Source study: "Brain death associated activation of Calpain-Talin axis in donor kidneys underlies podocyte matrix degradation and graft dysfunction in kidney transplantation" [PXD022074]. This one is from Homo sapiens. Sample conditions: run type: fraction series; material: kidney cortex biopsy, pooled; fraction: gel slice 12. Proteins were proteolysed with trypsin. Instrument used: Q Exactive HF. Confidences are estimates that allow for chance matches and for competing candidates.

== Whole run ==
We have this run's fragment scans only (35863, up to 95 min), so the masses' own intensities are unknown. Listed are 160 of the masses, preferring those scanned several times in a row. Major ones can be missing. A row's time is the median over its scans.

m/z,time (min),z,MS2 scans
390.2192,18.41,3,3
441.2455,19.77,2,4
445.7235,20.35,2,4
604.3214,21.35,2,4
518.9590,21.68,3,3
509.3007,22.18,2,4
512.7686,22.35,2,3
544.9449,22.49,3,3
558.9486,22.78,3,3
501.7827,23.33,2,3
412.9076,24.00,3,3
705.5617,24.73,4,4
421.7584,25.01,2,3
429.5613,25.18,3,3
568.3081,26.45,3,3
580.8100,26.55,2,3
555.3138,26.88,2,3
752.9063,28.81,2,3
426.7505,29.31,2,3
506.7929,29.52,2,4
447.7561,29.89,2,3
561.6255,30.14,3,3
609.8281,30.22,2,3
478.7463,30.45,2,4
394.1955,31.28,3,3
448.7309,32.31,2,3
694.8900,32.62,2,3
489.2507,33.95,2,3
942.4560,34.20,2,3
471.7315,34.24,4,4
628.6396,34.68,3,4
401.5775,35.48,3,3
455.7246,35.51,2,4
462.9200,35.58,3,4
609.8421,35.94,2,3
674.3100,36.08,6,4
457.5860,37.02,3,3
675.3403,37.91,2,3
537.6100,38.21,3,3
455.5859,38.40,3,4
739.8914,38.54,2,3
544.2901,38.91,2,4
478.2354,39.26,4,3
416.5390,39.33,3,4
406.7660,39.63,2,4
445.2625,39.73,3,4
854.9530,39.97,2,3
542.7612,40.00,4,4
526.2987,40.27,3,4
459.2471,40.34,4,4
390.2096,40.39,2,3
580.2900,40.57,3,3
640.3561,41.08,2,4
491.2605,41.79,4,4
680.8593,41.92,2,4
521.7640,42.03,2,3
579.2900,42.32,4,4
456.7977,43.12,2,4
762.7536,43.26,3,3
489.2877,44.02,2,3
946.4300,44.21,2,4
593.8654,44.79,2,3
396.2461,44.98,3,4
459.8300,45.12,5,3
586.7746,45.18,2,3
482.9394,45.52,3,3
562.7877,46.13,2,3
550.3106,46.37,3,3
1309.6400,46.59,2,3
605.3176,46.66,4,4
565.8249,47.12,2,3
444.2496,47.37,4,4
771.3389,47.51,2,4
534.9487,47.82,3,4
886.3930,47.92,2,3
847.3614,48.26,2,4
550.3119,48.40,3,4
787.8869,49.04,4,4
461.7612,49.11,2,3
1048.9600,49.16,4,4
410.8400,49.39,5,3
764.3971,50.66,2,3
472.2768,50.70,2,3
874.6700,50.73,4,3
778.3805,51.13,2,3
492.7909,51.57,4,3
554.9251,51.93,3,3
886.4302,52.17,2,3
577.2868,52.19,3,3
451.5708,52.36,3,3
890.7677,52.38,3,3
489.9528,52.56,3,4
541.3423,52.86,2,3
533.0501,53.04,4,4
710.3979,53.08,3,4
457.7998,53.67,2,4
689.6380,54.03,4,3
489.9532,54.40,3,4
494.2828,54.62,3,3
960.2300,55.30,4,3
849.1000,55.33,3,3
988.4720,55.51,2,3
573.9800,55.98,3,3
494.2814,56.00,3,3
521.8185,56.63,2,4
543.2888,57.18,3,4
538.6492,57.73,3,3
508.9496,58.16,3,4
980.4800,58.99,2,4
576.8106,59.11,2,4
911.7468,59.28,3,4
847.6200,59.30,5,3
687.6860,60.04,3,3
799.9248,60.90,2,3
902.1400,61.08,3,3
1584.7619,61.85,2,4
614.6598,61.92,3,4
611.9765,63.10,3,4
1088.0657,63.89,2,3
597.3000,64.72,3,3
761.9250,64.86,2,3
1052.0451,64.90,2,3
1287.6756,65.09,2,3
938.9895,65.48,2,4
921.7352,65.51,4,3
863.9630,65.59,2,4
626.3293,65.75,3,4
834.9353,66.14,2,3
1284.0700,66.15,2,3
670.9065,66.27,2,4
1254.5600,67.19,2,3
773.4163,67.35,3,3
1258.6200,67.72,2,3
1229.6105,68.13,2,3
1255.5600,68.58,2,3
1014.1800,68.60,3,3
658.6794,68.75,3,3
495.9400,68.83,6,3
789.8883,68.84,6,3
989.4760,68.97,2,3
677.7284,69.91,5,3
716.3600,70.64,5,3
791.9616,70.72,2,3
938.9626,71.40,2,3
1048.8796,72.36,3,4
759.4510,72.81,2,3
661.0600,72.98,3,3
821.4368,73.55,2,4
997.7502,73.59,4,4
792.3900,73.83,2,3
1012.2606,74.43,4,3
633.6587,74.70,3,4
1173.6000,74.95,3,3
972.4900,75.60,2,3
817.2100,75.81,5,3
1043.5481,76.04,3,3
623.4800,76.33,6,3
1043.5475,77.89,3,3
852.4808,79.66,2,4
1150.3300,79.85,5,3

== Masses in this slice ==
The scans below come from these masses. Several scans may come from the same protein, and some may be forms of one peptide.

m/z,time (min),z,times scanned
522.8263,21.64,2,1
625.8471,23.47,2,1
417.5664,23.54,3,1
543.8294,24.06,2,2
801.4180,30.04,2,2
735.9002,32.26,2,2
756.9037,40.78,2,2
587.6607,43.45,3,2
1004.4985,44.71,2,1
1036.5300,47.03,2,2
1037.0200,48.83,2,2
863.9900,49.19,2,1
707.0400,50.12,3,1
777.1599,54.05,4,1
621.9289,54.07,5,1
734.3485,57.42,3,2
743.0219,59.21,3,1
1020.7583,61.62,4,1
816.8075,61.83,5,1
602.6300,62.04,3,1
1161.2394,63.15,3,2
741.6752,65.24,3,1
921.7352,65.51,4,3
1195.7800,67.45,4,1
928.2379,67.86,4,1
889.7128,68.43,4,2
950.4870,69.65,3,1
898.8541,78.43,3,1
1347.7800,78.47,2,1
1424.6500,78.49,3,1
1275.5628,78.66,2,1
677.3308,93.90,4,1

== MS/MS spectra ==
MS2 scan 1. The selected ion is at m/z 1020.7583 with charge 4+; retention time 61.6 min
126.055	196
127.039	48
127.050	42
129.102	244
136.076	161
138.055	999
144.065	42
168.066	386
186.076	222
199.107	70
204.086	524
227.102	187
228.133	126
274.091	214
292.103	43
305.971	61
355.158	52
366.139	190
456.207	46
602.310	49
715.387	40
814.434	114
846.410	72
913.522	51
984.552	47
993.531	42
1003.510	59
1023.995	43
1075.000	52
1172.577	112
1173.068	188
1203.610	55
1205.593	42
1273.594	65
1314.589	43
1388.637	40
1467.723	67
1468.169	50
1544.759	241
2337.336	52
Assignments: 1544.759 (y14), 136.076 (immonium Y), 228.133 (b2), 814.434 (b7), 1172.577 (y21^2), 846.410 (y15^2), 1003.510 (y9), 1203.610 (y11), 913.522 (b8), 602.310 (y11^2), 984.552 (b9), 1023.995 (y18^2), 715.387 (b6)
Rank 1: INMKDLVVAYGTTENSPVTFAHFPEDTVEQKAESVGR - 0.90

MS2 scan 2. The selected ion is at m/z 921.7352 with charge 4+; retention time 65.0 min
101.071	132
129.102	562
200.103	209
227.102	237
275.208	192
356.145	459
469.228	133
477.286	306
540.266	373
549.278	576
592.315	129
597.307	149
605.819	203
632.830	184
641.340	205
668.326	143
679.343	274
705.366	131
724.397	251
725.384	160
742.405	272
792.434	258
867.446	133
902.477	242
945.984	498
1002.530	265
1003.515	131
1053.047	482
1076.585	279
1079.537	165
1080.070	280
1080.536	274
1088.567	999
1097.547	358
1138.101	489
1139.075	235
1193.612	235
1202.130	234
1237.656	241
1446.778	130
Assignments: 1088.567 (y21^2), 549.278 (b10^2), 129.102 (y1-H2O), 945.984 (y18^2), 1138.101 (y22^2), 1053.047 (y20^2), 356.145 (internal PEE), 540.266 (b10-H2O^2), 1097.547 (b10), 477.286 (y4), 1076.585 (y10), 679.343 (y6), 742.405 (b7), 1002.530 (y19^2), 792.434 (y7), 724.397 (b7-H2O), 1237.656 (y24^2), 227.102 (internal PE), 1193.612 (b11-NH3), 1202.130 (y23^2), 200.103 (internal AQ), 641.340 (b12^2), 605.819 (b11^2), 275.208 (y2), 632.830 (b12-NH3^2), 1079.537 (b10-H2O), 725.384 (b7-NH3), 597.307 (b11-NH3^2), 668.326 (internal PEEIAQ), 469.228 (internal PEEI), 101.071 (a1), 705.366 (b13^2), 592.315 (y5)
Rank 1: QSKPVTTPEEIAQVATISANGDKEIGNIISDAMKK - 0.99

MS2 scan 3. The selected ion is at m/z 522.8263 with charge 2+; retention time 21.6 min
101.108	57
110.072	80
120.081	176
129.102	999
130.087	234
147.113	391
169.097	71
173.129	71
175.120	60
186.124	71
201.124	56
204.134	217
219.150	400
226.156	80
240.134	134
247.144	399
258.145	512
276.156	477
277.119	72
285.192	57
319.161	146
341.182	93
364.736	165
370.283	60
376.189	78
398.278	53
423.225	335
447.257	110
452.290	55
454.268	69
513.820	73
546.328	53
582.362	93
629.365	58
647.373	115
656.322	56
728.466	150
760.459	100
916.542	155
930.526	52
Assignments: 129.102 (y1-H2O), 147.113 (y1), 130.087 (y1-NH3), 204.134 (y2), 916.542 (y9), 319.161 (y3), 647.373 (y6), 447.257 (y4), 760.459 (y7), 513.820 (prec-H2O^2), 186.124 (b2), 169.097 (b2-NH3), 370.283 (a4), 629.365 (y6-H2O), 285.192 (b3), 101.108 (a1), 398.278 (b4), 546.328 (y5)
Rank 1: KGVITVKDGK - 0.99

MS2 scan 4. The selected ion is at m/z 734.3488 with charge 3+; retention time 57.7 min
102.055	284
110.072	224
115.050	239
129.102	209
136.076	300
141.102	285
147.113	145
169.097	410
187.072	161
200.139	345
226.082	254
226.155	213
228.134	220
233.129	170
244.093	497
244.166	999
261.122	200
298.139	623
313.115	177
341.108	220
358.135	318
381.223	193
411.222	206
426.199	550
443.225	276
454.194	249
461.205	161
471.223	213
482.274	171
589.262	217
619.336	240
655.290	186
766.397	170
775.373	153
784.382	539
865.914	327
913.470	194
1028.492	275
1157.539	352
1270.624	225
Assignments: 244.166 (y2), 298.139 (internal PAE), 784.382 (y13^2), 244.093 (b3), 169.097 (internal PA), 1157.539 (y9), 200.139 (internal NI-CO), 865.914 (y14^2), 358.135 (b4), 136.076 (immonium Y), 141.102 (internal PA-CO), 102.055 (immonium E), 443.225 (a5), 1028.492 (y8), 226.082 (b3-H2O), 454.194 (b5-NH3), 619.336 (y5), 115.050 (b2), 1270.624 (y10), 110.072 (immonium H), 228.134 (internal NI), 341.108 (b4-NH3), 226.155 (y2-H2O), 471.223 (b5), 129.102 (y1-H2O), 411.222 (internal PAEL), 261.122 (internal YP), 913.470 (y7), 381.223 (y3), 655.290 (internal PAELED), 482.274 (y4), 766.397 (y6), 233.129 (y4-NH3^2), 187.072 (internal GE), 461.205 (internal YPAE), 775.373 (y13-H2O^2), 147.113 (y1)
Rank 1: GGENIYPAELEDFFHTHPK - 0.99

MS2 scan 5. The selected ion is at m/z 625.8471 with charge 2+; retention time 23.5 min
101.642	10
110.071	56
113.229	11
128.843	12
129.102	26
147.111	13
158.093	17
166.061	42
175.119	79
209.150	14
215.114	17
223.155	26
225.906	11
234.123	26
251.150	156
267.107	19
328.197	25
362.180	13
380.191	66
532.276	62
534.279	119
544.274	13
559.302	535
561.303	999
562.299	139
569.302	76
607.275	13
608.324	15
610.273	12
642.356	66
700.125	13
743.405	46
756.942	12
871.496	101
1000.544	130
Assignments: 251.150 (b2), 1000.544 (y8), 871.496 (y7), 175.119 (y1), 569.302 (y9^2), 642.356 (y5), 380.191 (b3), 110.071 (immonium H), 743.405 (y6), 223.155 (a2), 158.093 (y1-NH3), 362.180 (b3-H2O)
Rank 1: LHEKTPEQLR - 0.99

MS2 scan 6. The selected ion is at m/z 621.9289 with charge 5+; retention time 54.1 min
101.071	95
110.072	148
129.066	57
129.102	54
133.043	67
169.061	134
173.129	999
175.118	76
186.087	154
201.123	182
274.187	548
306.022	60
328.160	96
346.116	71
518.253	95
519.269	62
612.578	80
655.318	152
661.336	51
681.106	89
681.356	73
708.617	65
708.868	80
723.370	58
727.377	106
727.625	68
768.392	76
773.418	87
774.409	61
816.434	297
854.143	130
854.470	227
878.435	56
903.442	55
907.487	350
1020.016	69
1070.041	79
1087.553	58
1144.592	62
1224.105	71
Assignments: 173.129 (a2), 274.187 (y2), 907.487 (y23^3), 816.434 (y21^3), 854.470 (y22^3 13C), 201.123 (b2), 186.087 (internal GQ), 655.318 (y5), 110.072 (immonium H), 854.143 (y22^3), 328.160 (y5^2), 101.071 (immonium Q), 518.253 (y4), 773.418 (y20^3), 768.392 (y6), 175.118 (y1), 346.116 (internal GQC(+57.02)), 133.043 (immonium C(cam)), 774.409 (y13-NH3^2)
Rank 1: TVGQC(+57.02)LETTAQRVPEREALVVLHEDVR - 0.90

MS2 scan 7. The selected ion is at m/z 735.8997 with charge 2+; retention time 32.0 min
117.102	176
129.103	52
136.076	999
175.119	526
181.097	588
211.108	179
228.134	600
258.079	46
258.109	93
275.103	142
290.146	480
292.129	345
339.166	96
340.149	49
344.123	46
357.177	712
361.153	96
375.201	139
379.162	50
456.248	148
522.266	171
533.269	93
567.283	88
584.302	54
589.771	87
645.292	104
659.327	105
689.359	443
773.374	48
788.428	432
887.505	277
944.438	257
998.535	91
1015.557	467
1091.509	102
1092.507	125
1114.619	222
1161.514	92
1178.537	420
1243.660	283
Assignments: 357.177 (b3), 228.134 (b2), 175.119 (y1), 290.146 (y2), 1015.557 (y9), 689.359 (y6), 788.428 (y7), 1243.660 (y11), 887.505 (y8), 1114.619 (y10), 211.108 (b2-NH3), 456.248 (b4), 339.166 (b3-H2O), 258.109 (internal QE), 533.269 (y4), 998.535 (y9-NH3), 567.283 (b5-NH3), 584.302 (b5), 340.149 (b3-NH3)
Rank 1: VQEVQVVGVKDDR - 0.99
Probable second peptide in the scan: YQSFGNNHFAER, charge 2, m/z 735.33; its peaks: 292.129 (b2), 375.201 (y3), 379.162 (b3), 522.266 (y4), 659.327 (y5), 773.374 (y6), 944.438 (y8), 1091.509 (y9), 1178.537 (y10)

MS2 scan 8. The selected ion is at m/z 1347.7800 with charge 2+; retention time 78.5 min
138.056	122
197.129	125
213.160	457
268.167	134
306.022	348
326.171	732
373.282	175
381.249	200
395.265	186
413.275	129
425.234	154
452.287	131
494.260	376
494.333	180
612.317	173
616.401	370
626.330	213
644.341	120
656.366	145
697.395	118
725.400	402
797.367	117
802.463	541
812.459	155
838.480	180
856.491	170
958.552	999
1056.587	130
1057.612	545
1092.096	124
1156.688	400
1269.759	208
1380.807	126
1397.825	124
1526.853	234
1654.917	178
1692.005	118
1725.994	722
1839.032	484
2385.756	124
Assignments: 958.552 (y9), 1725.994 (y16), 1057.612 (y10), 802.463 (y7), 1839.032 (y17), 213.160 (b2), 725.400 (b7-H2O), 1156.688 (y11), 616.401 (y5), 1526.853 (y14), 1269.759 (y12), 395.265 (b4-H2O), 838.480 (b8-H2O), 494.333 (b5-H2O), 1654.917 (y15), 373.282 (y3), 856.491 (b8), 1056.587 (y19^2), 413.275 (b4), 1380.807 (y13-NH3), 1092.096 (y20^2), 1397.825 (y13)
Rank 1: VLLSVAC(+57.02)ILAQEQLVVGVADKDLLK - 0.99

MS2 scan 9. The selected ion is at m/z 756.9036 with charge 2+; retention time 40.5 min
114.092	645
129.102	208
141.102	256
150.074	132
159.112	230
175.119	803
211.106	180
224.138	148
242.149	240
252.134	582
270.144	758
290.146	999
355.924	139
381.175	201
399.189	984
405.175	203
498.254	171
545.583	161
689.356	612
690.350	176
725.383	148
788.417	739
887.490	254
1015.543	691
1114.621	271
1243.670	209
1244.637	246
Relative to scan 7, this peptide measures about 42.01 Da heavier. The peaks in common include scan 7's y1, y2, y6, y7, y8, y9, y10 and y11. Shifted by that mass: that scan's b2 to 270.144, b3 to 399.189, b4 to 498.254.
Assignments: 290.146 (y2), 399.189 (b3), 175.119 (y1), 270.144 (b2), 788.417 (y7), 1015.543 (y9), 114.092 (a1), 689.356 (y6), 252.134 (b2-H2O), 1114.621 (y10), 887.490 (y8), 242.149 (a2), 1243.670 (y11), 405.175 (y3), 381.175 (b3-H2O), 498.254 (b4), 725.383 (b6)
Rank 1: (+42.01)-VQEVQVVGVKDDR - 0.85 / something else - 0.15

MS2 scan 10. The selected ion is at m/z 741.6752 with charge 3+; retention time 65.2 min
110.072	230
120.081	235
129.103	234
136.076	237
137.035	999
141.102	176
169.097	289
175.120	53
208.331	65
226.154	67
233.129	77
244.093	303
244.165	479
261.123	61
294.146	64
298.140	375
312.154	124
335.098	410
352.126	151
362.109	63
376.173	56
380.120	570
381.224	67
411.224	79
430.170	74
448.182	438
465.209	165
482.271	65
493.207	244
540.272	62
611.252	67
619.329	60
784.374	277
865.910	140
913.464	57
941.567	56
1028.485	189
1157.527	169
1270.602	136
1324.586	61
Compared with scan 4, the neutral mass is about 21.98 Da heavier. The peaks in common include scan 4's y4, y5, y7, y8, y9, y10, y13^2 and y14^2. Shifted by that mass: that scan's b4 to 380.120, b5 to 493.207.
Assignments: 380.120 (b4), 244.165 (y2), 298.140 (internal PAE), 169.097 (internal PA), 784.374 (y13^2), 493.207 (b5), 136.076 (immonium Y), 120.081 (immonium F), 129.103 (y1-H2O), 110.072 (immonium H), 1028.485 (y8), 141.102 (internal PA-CO), 1157.527 (y9), 465.209 (a5), 865.910 (y14^2), 1270.602 (y10), 411.224 (internal PAEL), 233.129 (y4-NH3^2), 381.224 (y3), 226.154 (y2-H2O), 482.271 (y4), 362.109 (b4-H2O), 261.123 (internal YP), 619.329 (y5), 913.464 (y7), 376.173 (internal HTH)
Rank 1: GGENIYPAELEDFFHTHPK, carrying a sodium ion in place of a proton (+21.982 Da) at an undetermined site - 0.90

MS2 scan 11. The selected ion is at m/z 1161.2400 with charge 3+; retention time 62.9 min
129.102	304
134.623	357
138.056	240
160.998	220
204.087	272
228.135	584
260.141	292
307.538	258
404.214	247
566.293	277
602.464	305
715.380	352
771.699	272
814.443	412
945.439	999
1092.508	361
Assignments: 945.439 (y8), 228.135 (b2), 814.443 (b7), 1092.508 (y9), 715.380 (b6), 129.102 (y1-H2O), 260.141 (internal MK), 404.214 (y3)
Rank 1: INMKDLVVAYGTTENSPVTFAHFPEDTVEQK picked at isotope +1 - 0.50 / INMKDLVVAYGTTEN(+0.98)SPVTFAHFPEDTVEQK - 0.05 / something else - 0.45
The 1 Da shift has two readings: isotope or deamidation.

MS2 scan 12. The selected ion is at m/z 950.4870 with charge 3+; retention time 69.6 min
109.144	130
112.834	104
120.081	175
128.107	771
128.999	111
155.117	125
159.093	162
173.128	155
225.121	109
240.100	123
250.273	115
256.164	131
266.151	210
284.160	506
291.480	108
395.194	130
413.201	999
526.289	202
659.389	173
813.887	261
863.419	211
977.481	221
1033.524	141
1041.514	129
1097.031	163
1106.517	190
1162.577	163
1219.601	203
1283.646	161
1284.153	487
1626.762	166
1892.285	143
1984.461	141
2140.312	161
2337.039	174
Assignments: 413.201 (b3), 128.107 (a1), 284.160 (b2), 813.887 (y13^2), 977.481 (y16^2), 863.419 (y14^2), 266.151 (y4^2), 526.289 (b4), 659.389 (y5), 1626.762 (y13), 1162.577 (y19^2), 1097.031 (y18-H2O^2), 1283.646 (y21^2), 256.164 (a2), 395.194 (b3-H2O), 1041.514 (y17^2)
Rank 1: (+42.01)-IQEIIEQLDVTTSEYEKEKLNER - 0.35 / something else - 0.65

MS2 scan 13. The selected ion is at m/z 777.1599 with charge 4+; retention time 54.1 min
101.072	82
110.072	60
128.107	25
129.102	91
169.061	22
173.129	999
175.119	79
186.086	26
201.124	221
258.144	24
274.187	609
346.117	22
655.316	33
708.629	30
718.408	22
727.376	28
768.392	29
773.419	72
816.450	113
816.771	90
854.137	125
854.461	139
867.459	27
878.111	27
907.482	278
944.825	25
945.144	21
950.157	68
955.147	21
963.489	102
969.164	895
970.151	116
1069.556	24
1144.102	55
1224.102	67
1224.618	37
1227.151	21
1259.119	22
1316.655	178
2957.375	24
Same neutral mass as scan 6, in a different charge state and at about the same time. Shared peaks include scan 6's y1, y2, y5, y6, y20^3, y21^3, y22^3 and y23^3.
Assignments: 173.129 (a2), 969.164 (y25^3), 274.187 (y2), 907.482 (y23^3), 201.124 (b2), 854.137 (y22^3), 816.450 (y21^3), 101.072 (immonium Q), 175.119 (y1), 773.419 (y20^3), 950.157 (y24^3), 110.072 (immonium H), 655.316 (y5), 768.392 (y6), 867.459 (y7), 186.086 (internal GQ), 944.825 (b25^3), 258.144 (b3), 718.408 (y12^2), 346.117 (internal GQC(+57.02))
Rank 1: TVGQC(+57.02)LETTAQRVPEREALVVLHEDVR - 0.90

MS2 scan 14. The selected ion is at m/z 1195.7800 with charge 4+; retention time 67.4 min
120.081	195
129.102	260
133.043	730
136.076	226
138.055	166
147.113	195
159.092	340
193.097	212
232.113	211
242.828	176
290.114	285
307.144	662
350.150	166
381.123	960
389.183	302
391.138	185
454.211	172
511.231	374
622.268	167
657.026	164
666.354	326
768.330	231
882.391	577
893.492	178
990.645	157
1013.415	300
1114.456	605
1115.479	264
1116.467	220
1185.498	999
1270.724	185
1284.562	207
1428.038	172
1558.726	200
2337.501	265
Assignments: 1185.498 (y10), 381.123 (b3), 133.043 (immonium C(cam)), 307.144 (y2), 1114.456 (y9), 511.231 (y4), 159.092 (immonium W), 1013.415 (y8), 290.114 (y2-NH3), 129.102 (y1-H2O), 768.330 (y6), 136.076 (immonium Y), 193.097 (a2), 1284.562 (y11), 147.113 (y1), 120.081 (immonium F), 454.211 (y3), 622.268 (y5-NH3), 350.150 (internal YW)
Rank 1: GYC(+57.02)VMLGYWGEPQKTEEAVDQDKWYWTGDVATMNEQGFC(+57.02)K picked at isotope +3 - 0.85 / something else - 0.15

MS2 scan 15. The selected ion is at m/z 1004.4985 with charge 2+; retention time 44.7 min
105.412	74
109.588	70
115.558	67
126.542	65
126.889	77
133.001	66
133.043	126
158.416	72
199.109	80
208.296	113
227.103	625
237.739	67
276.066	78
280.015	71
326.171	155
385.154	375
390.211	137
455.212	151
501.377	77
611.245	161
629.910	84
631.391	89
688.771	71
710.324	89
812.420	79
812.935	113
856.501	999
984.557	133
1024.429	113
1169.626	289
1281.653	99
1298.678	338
Assignments: 856.501 (y8), 227.103 (internal PE), 385.154 (b3), 1298.678 (y12), 1169.626 (y11), 611.245 (b5), 326.171 (internal PEV), 455.212 (internal PEVE), 390.211 (y3), 984.557 (y9), 133.043 (immonium C(cam)), 1024.429 (b9), 1281.653 (y12-NH3), 710.324 (b6), 631.391 (y5), 199.109 (internal PE-CO), 812.420 (y15^2)
Rank 1: (-17.03)-QIC(+57.02)PEVENAQPGALKSQR - 0.90

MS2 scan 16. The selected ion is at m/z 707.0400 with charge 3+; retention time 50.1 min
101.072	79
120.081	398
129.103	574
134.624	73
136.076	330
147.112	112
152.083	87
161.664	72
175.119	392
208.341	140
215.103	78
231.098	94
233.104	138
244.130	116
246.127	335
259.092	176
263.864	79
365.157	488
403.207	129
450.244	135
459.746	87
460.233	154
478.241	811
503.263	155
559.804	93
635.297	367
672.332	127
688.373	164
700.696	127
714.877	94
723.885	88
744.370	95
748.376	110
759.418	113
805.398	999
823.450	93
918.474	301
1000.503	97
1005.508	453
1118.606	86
Assignments: 805.398 (y7), 1005.508 (y9), 175.119 (y1), 635.297 (y5), 918.474 (y8), 259.092 (b2), 688.373 (y13^2), 503.263 (y9^2), 403.207 (y7^2), 700.696 (prec-H2O^3), 672.332 (b6), 244.130 (internal DK), 759.418 (y15^2), 748.376 (y6), 1000.503 (b10), 231.098 (a2), 714.877 (y14-H2O^2), 559.804 (y10^2), 823.450 (y16^2), 723.885 (y14^2), 459.746 (y8^2), 1118.606 (y10), 215.103 (internal VD)
Rank 1: EEVDKAASGLLSIGLC(+57.02)KGDR picked at isotope +1 - 0.99

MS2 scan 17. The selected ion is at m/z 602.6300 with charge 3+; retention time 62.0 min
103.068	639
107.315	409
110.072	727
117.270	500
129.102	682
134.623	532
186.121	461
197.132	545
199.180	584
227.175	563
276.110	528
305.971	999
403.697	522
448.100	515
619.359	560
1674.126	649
Assignments: -
Rank 1: none found

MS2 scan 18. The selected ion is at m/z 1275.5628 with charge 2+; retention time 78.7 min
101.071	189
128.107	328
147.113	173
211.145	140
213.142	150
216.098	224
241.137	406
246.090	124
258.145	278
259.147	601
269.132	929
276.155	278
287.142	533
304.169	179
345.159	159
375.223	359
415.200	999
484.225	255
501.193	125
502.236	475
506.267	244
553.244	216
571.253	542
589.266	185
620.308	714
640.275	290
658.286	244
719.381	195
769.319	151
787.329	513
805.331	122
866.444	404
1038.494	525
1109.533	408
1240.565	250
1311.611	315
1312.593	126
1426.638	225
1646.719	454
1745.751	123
Assignments: 415.200 (b3), 269.132 (b2-H2O), 620.308 (y5), 259.147 (a2), 571.253 (b5-H2O), 287.142 (b2), 1038.494 (y9), 787.329 (b7-H2O), 502.236 (b4), 1646.719 (y15), 1109.533 (y10), 866.444 (y7), 375.223 (y3), 128.107 (a1), 1311.611 (y12), 276.155 (y2), 258.145 (y2-H2O), 484.225 (b4-H2O), 1240.565 (y11), 506.267 (y4), 658.286 (b6-H2O), 1426.638 (y13), 216.098 (internal QS), 719.381 (y6), 101.071 (immonium Q), 589.266 (b5), 147.113 (y1), 345.159 (internal VNM), 246.090 (internal NM), 805.331 (b7)
Rank 1: (+42.01)-IMQSSSEVGYDAMAGDFVNMVEK - 0.90

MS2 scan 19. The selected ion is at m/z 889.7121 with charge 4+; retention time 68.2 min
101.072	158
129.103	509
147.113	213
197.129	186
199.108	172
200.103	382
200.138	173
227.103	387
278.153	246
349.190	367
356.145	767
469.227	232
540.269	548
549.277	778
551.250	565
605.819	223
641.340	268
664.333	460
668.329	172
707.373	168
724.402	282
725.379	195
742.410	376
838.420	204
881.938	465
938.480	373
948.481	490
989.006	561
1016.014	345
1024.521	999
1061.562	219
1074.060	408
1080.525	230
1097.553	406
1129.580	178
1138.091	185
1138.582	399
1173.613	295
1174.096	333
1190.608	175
Relative to scan 2, the neutral mass is about 128.09 Da lighter. The peaks in common include that scan's b7, b10, b10^2, b11^2 and b12^2. Moved by the same mass: scan 2's y2 to 147.113 (y1 here), y4 to 349.190 (y3 here), y6 to 551.250 (y5 here), y7 to 664.333 (y6 here), y10 to 948.481 (y9 here).
Assignments: 1024.521 (y20^2), 549.277 (b10^2), 356.145 (internal PEE), 551.250 (y5), 989.006 (y19^2), 540.269 (b10-H2O^2), 129.103 (y1-H2O), 948.481 (y9), 881.938 (y17^2), 664.333 (y6), 1074.060 (y21^2), 1097.553 (b10), 227.103 (internal PE), 200.103 (internal AQ), 742.410 (b7), 938.480 (y18^2), 349.190 (y3), 1016.014 (y20-NH3^2), 1173.613 (y23^2), 724.402 (b7-H2O), 641.340 (b12^2), 278.153 (y2), 469.227 (internal PEEI), 1080.525 (b10-NH3), 605.819 (b11^2), 1061.562 (y10), 147.113 (y1), 838.420 (y16^2), 725.379 (b7-NH3), 197.129 (internal PV), 1138.091 (y22^2), 1129.580 (y22-NH3^2), 1190.608 (y11), 199.108 (internal TP), 668.329 (internal PEEIAQ), 101.072 (a1)
Rank 1: QSKPVTTPEEIAQVATISANGDKEIGNIISDAMK - 0.99

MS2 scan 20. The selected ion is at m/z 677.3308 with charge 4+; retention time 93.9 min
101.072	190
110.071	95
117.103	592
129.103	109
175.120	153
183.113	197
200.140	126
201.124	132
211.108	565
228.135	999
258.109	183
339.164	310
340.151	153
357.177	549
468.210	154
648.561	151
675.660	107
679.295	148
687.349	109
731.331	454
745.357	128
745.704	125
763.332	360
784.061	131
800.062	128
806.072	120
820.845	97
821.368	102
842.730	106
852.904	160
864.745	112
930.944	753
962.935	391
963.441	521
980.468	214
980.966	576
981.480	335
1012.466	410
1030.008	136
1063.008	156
Relative to scan 7, this peptide measures about 1235.51 Da heavier. The peaks in common include scan 7's b2, b3 and y1.
Assignments: 228.135 (b2), 930.944 (y16-CH4SO^2), 211.108 (b2-NH3), 357.177 (b3), 963.441 (y16^2 13C), 731.331 (y12-CH4SO^2), 1012.466 (y17^2), 962.935 (y16^2), 763.332 (y12^2), 339.164 (b3-H2O), 980.468 (y17-CH4SO^2), 101.072 (immonium Q), 258.109 (internal QE), 340.151 (y5^2), 175.120 (y1), 679.295 (y5), 784.061 (y20^3), 200.140 (a2), 820.845 (y13^2)
Rank 1: VQEVQVVGVKDDRM(+15.99)GEEIC(+57.02)AC(+57.02)IR - 0.90

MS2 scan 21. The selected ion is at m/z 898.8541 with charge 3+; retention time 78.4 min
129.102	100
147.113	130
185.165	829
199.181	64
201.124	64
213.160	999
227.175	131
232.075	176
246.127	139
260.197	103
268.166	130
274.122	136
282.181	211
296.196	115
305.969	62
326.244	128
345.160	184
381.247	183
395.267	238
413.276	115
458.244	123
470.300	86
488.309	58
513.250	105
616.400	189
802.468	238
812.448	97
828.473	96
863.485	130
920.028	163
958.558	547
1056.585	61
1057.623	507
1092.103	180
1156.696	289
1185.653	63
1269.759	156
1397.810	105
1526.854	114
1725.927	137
Same neutral mass as scan 8, in a different charge state and at about the same time. Shared peaks include that scan's y9, y10, y11, y12, y13, y14, y19^2 and y20^2.
Assignments: 213.160 (b2), 185.165 (a2), 958.558 (y9), 1057.623 (y10), 1156.696 (y11), 395.267 (b4-H2O), 802.468 (y7), 616.400 (y5), 345.160 (internal AC(+57.02)I), 1092.103 (y20^2), 232.075 (internal AC(+57.02)), 920.028 (y17^2), 1269.759 (y12), 246.127 (internal C(+57.02)I-CO), 274.122 (internal C(+57.02)I), 227.175 (internal LL), 863.485 (y16^2), 147.113 (y1), 326.244 (b3), 458.244 (internal AC(+57.02)IL), 413.276 (b4), 1526.854 (y14), 1397.810 (y13), 260.197 (y2), 129.102 (y1-H2O), 470.300 (y4-H2O), 201.124 (internal LS), 199.181 (internal LL-CO), 1056.585 (y19^2), 488.309 (y4)
Rank 1: VLLSVAC(+57.02)ILAQEQLVVGVADKDLLK - 0.99

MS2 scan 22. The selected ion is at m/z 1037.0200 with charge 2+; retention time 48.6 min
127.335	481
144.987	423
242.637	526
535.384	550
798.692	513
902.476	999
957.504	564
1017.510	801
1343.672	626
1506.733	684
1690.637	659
Assignments: 902.476 (y8), 1017.510 (y9), 1506.733 (y13), 1343.672 (y12)
Rank 1: GATLSHYNIVN(+0.98)NSNILGER - 0.55 / something else - 0.45

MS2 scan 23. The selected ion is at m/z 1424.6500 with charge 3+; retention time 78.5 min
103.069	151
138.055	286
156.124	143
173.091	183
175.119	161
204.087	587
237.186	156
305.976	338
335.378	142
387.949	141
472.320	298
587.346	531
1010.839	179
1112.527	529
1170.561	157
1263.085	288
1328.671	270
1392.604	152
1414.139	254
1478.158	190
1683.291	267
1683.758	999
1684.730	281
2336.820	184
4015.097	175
Assignments: 587.346 (y5), 1112.527 (y19^2), 472.320 (y4), 1263.085 (y22^2), 1328.671 (y12), 1683.291 (y29^2), 1414.139 (b25^2), 1478.158 (y25^2), 173.091 (b2), 175.119 (y1)
Rank 1: TAAGSSWEDPSLLEWDADDFRIFC(+57.02)GDLGNEVNDDILAR picked at isotope +2 - 0.90

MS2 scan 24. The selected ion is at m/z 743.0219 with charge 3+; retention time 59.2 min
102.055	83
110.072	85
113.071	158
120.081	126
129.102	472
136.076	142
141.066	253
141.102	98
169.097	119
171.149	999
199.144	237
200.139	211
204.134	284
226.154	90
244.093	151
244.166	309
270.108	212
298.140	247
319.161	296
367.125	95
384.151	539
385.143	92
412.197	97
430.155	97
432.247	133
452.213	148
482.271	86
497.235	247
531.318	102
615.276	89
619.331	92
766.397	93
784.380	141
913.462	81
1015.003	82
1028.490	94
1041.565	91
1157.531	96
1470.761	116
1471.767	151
Compared with scan 4, the neutral mass is about 26.02 Da heavier. Shared peaks include scan 4's y2, y4, y5, y6, y7, y8, y9 and y13^2. Moved by the same mass: that scan's b2 to 141.066, b3 to 270.108, b4 to 384.151, b5 to 497.235.
Assignments: 384.151 (b4), 129.102 (y1-H2O), 244.166 (y2), 141.066 (b2), 497.235 (b5), 298.140 (internal PAE), 270.108 (b3), 113.071 (a2), 136.076 (immonium Y), 784.380 (y13^2), 120.081 (immonium F), 1157.531 (y9), 367.125 (b4-NH3), 1028.490 (y8), 766.397 (y6), 619.331 (y5), 226.154 (y2-H2O), 482.271 (y4), 110.072 (immonium H), 102.055 (immonium E), 913.462 (y7)
Rank 1: (+26.02)-GGENIYPAELEDFFHTHPK - 0.90

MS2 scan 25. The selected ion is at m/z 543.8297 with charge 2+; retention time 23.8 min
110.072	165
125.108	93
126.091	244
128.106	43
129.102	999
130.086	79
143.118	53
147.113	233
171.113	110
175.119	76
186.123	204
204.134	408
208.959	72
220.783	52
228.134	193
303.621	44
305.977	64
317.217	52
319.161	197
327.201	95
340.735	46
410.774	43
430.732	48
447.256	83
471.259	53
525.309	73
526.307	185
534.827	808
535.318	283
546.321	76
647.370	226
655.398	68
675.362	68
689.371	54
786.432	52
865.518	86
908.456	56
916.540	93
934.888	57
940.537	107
Against scan 3, the neutral mass is about 42.01 Da heavier. The peaks in common include that scan's y1, y2, y3, y4, y5, y6 and y9. Moved by the same mass: that scan's b2 to 228.134, b3 to 327.201.
Assignments: 129.102 (y1-H2O), 534.827 (prec-H2O^2), 204.134 (y2), 535.318 (prec-NH3^2), 147.113 (y1), 647.370 (y6), 186.123 (y2-H2O), 319.161 (y3), 228.134 (b2), 171.113 (b1), 940.537 (b9), 327.201 (b3), 916.540 (y9), 865.518 (b8-H2O), 447.256 (y4), 130.086 (y1-NH3), 546.321 (y5), 143.118 (a1)
Rank 1: (+42.01)-KGVITVKDGK - 0.60 / K(+42.01)GVITVKDGK - 0.25
The site of the modification is ambiguous.

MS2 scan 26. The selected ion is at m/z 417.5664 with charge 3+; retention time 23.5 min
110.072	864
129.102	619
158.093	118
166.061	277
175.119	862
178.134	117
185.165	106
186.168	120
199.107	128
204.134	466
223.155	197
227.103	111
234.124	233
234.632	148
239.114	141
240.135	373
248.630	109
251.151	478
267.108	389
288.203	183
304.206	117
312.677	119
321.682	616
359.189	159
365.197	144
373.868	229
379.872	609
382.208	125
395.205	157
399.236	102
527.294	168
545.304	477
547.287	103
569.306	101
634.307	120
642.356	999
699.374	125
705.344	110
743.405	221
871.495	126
Same neutral mass as scan 5, in a different charge state and at about the same time. The peaks in common include scan 5's b2, y1, y5, y6, y7 and y9^2.
Assignments: 642.356 (y5), 110.072 (immonium H), 175.119 (y1), 321.682 (y5^2), 379.872 (y9^3), 251.151 (b2), 545.304 (y4), 267.108 (internal HE), 743.405 (y6), 223.155 (a2), 288.203 (y2), 527.294 (y4-H2O), 395.205 (internal HEK), 239.114 (internal HE-CO), 199.107 (internal TP), 871.495 (y7), 312.677 (y5-H2O^2), 158.093 (y1-NH3), 227.103 (internal PE), 399.236 (y3-NH3), 569.306 (y9^2)
Rank 1: LHEKTPEQLR - 0.99

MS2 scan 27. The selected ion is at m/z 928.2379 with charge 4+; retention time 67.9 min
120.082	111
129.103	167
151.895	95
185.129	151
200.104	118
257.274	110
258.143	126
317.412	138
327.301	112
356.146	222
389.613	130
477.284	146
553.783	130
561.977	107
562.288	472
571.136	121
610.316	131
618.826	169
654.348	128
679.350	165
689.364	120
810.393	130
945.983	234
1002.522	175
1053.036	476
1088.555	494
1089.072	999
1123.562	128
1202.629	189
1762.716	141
Assignments: 1088.555 (y21^2), 1053.036 (y20^2), 562.288 (b10^2), 945.983 (y18^2), 356.146 (internal PEE), 1002.522 (y19^2), 618.826 (b11^2), 129.103 (y1-H2O), 679.350 (y6), 185.129 (internal IA), 477.284 (y4), 610.316 (b11-NH3^2), 553.783 (b10-NH3^2), 1123.562 (b10), 654.348 (b12^2), 258.143 (internal KE), 200.104 (internal AQ)
Rank 1: (+26.02)-QSKPVTTPEEIAQVATISANGDKEIGNIISDAMKK - 0.35 / something else - 0.65

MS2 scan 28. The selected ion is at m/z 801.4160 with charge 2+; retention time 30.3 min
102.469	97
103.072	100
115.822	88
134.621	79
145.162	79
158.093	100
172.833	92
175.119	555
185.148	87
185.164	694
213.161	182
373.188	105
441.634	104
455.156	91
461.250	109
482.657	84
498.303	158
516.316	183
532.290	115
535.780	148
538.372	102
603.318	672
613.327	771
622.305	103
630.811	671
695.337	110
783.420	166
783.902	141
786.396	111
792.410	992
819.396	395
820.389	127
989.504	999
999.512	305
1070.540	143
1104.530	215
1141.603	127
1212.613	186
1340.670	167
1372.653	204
Assignments: 989.504 (y10), 792.410 (prec-H2O^2), 613.327 (b5), 185.164 (a2), 603.318 (y6), 630.811 (y12^2), 175.119 (y1), 819.396 (y8), 999.512 (b9), 1104.530 (y11), 1372.653 (y13-NH3), 1212.613 (b12), 213.161 (b2), 1340.670 (b13), 498.303 (b4), 535.780 (b10^2), 1070.540 (b10), 1141.603 (b11), 532.290 (y5), 695.337 (y13^2), 461.250 (y4), 373.188 (y3-NH3), 622.305 (y12-NH3^2), 158.093 (y1-NH3)
Rank 1: IVERDGLSEAAAQSR - 0.99

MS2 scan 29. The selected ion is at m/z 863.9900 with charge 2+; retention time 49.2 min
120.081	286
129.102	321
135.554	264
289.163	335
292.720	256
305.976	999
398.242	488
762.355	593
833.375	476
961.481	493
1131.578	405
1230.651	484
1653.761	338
Assignments: 762.355 (y7), 961.481 (y9), 398.242 (b4), 1230.651 (y12), 833.375 (y8), 1131.578 (y11), 289.163 (y2), 129.102 (a2), 120.081 (immonium F)
Rank 1: VGLQVVAVKAPGFGDNR - 0.90

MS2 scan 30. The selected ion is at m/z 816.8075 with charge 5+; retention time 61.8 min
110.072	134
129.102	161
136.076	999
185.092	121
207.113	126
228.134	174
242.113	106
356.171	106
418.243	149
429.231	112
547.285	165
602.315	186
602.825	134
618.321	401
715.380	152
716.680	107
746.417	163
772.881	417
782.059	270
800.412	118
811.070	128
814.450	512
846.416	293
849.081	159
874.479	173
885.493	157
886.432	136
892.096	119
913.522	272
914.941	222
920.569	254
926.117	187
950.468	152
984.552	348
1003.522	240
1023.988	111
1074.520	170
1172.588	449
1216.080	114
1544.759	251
The same neutral mass as scan 1, at another charge and at about the same time. The peaks in common include that scan's b8, b9, y9, y11^2, y14, y15^2, y18^2 and y21^2.
Assignments: 136.076 (immonium Y), 814.450 (b7), 1172.588 (y21^2), 772.881 (y14^2), 618.321 (y6), 984.552 (b9), 846.416 (y15^2), 913.522 (b8), 782.059 (y21^3), 1544.759 (y14), 1003.522 (y9), 914.941 (y16^2), 602.315 (y11^2), 228.134 (b2), 874.479 (y8), 1074.520 (y19^2), 547.285 (y5), 746.417 (y7), 849.081 (y23^3), 715.380 (b6), 950.468 (y17^2), 418.243 (y4), 110.072 (immonium H), 602.825 (b11^2), 811.070 (y22^3), 185.092 (internal SP), 892.096 (y24^3), 429.231 (y8-NH3^2), 1023.988 (y18^2), 716.680 (y19^3), 356.171 (internal FAH)
Rank 1: INMKDLVVAYGTTENSPVTFAHFPEDTVEQKAESVGR - 0.99

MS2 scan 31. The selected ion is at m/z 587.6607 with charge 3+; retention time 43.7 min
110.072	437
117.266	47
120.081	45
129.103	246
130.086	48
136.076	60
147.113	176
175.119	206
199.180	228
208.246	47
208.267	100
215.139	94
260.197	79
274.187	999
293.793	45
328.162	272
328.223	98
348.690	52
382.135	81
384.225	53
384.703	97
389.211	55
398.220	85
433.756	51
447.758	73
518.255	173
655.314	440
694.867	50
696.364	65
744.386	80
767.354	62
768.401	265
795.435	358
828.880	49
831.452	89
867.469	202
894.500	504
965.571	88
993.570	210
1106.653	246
Against scan 6, the neutral mass is about 1344.65 Da lighter. Shared peaks include scan 6's y1, y2, y4, y5, y5^2 and y6.
Assignments: 274.187 (y2), 894.500 (b8), 655.314 (y5), 110.072 (immonium H), 795.435 (b7), 328.162 (y5^2), 768.401 (y6), 1106.653 (b10), 993.570 (b9), 175.119 (y1), 867.469 (y7), 518.255 (y4), 384.703 (y6^2), 831.452 (y14^2), 965.571 (a9), 398.220 (b7^2), 382.135 (internal HED), 744.386 (b13^2), 447.758 (b8^2), 696.364 (internal PEREAL), 389.211 (y3)
Rank 1: VPEREALVVLHEDVR - 0.99

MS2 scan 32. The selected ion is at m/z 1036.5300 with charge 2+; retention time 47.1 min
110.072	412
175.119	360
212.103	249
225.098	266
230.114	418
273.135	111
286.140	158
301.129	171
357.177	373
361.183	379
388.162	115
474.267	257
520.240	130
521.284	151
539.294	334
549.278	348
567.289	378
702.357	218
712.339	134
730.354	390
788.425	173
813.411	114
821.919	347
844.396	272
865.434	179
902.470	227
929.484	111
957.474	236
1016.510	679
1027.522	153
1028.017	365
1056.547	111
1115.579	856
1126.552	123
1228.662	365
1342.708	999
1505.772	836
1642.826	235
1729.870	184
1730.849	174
Assignments: 1342.708 (y12), 1115.579 (y10), 1505.772 (y13), 1016.510 (y9), 230.114 (b3), 110.072 (immonium H), 730.354 (b7), 361.183 (y3), 567.289 (b6), 1228.662 (y11), 1028.017 (prec-NH3^2), 175.119 (y1), 549.278 (b6-H2O), 821.919 (y14^2), 539.294 (a6), 844.396 (b8), 225.098 (internal SH), 474.267 (y4), 212.103 (b3-H2O), 957.474 (b9), 1642.826 (y14), 902.470 (y8), 702.357 (a7), 1729.870 (y15), 865.434 (y15^2), 788.425 (y7), 301.129 (internal HY), 1027.522 (prec-H2O^2), 712.339 (b7-H2O), 388.162 (internal SHY), 813.411 (y14-NH3^2), 273.135 (internal HY-CO), 1056.547 (b10), 929.484 (a9)
Rank 1: GATLSHYNIVNNSNILGER - 0.99

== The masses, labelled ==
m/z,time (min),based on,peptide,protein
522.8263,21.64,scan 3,KGVITVKDGK,HSPD1
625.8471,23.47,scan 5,LHEKTPEQLR,ACSF2
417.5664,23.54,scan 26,LHEKTPEQLR,ACSF2
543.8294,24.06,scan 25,(+42.01)-KGVITVKDGK (site uncertain),HSPD1
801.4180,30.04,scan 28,IVERDGLSEAAAQSR,COASY
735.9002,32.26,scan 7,VQEVQVVGVKDDR,ACSF2
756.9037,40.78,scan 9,(+42.01)-VQEVQVVGVKDDR,ACSF2
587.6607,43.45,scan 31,VPEREALVVLHEDVR,ACSF2
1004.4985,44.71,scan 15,(-17.03)-QIC(+57.02)PEVENAQPGALKSQR,ACSF2
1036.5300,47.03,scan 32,GATLSHYNIVNNSNILGER,ACSF2
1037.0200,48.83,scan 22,GATLSHYNIVN(+0.98)NSNILGER (uncertain),"ACSF2, if the peptide is right"
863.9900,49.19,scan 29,VGLQVVAVKAPGFGDNR,HSPD1
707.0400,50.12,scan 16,EEVDKAASGLLSIGLC(+57.02)KGDR picked at isotope +1,ACSF2
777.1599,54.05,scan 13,TVGQC(+57.02)LETTAQRVPEREALVVLHEDVR,ACSF2
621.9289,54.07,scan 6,TVGQC(+57.02)LETTAQRVPEREALVVLHEDVR,ACSF2
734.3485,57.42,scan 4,GGENIYPAELEDFFHTHPK,ACSF2
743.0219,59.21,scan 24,(+26.02)-GGENIYPAELEDFFHTHPK,ACSF2
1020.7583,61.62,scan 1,INMKDLVVAYGTTENSPVTFAHFPEDTVEQKAESVGR,ACSF2
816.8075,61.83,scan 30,INMKDLVVAYGTTENSPVTFAHFPEDTVEQKAESVGR,ACSF2
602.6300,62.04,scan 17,no label,-
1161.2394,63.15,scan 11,INMKDLVVAYGTTENSPVTFAHFPEDTVEQK picked at isotope +1 (uncertain),"ACSF2, if the peptide is right"
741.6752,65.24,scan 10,GGENIYPAELEDFFHTHPK + a sodium ion in place of a proton (+21.982 Da) (site open),ACSF2
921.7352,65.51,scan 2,QSKPVTTPEEIAQVATISANGDKEIGNIISDAMKK,HSPD1
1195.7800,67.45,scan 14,GYC(+57.02)VMLGYWGEPQKTEEAVDQDKWYWTGDVATMNEQGFC(+57.02)K picked at isotope +3,ACSF2
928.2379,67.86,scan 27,(+26.02)-QSKPVTTPEEIAQVATISANGDKEIGNIISDAMKK (only a guess),"HSPD1, if the peptide is right"
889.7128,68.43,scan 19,QSKPVTTPEEIAQVATISANGDKEIGNIISDAMK,HSPD1
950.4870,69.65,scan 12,(+42.01)-IQEIIEQLDVTTSEYEKEKLNER (only a guess),"HSPD1, if the peptide is right"
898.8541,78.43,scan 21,VLLSVAC(+57.02)ILAQEQLVVGVADKDLLK,COASY
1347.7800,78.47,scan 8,VLLSVAC(+57.02)ILAQEQLVVGVADKDLLK,COASY
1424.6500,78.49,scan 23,TAAGSSWEDPSLLEWDADDFRIFC(+57.02)GDLGNEVNDDILAR picked at isotope +2,RBM42
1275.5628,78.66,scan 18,(+42.01)-IMQSSSEVGYDAMAGDFVNMVEK,HSPD1
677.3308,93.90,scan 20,VQEVQVVGVKDDRM(+15.99)GEEIC(+57.02)AC(+57.02)IR,ACSF2

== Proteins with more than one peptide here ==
- Scans 1, 4, 5, 6, 7, 9, 10, 13, 14, 15, 16, 20, 24, 26, 30, 31 and 32: 11 peptides of Medium-chain acyl-CoA ligase ACSF2, mitochondrial (ACSF2, Q96CM8). These scans cover residues 73-99, 107-126, 192-209, 272-290, 293-302, 399-435, 465-504 and 516-557 of its 615 residues. Scans 11 and 22 may belong here too.
- Scans 2, 3, 18, 19, 25 and 29: 5 peptides of 60 kDa heat shock protein, mitochondrial (HSPD1, P10809). These scans cover residues 158-192, 196-205, 293-309 and 494-516 of its 573 residues. Scans 12 and 27 may belong here too.
- Scans 8, 21 and 28: 2 peptides of Bifunctional coenzyme A synthase (COASY, Q13057). These scans cover residues 209-233 and 500-514 of its 564 residues.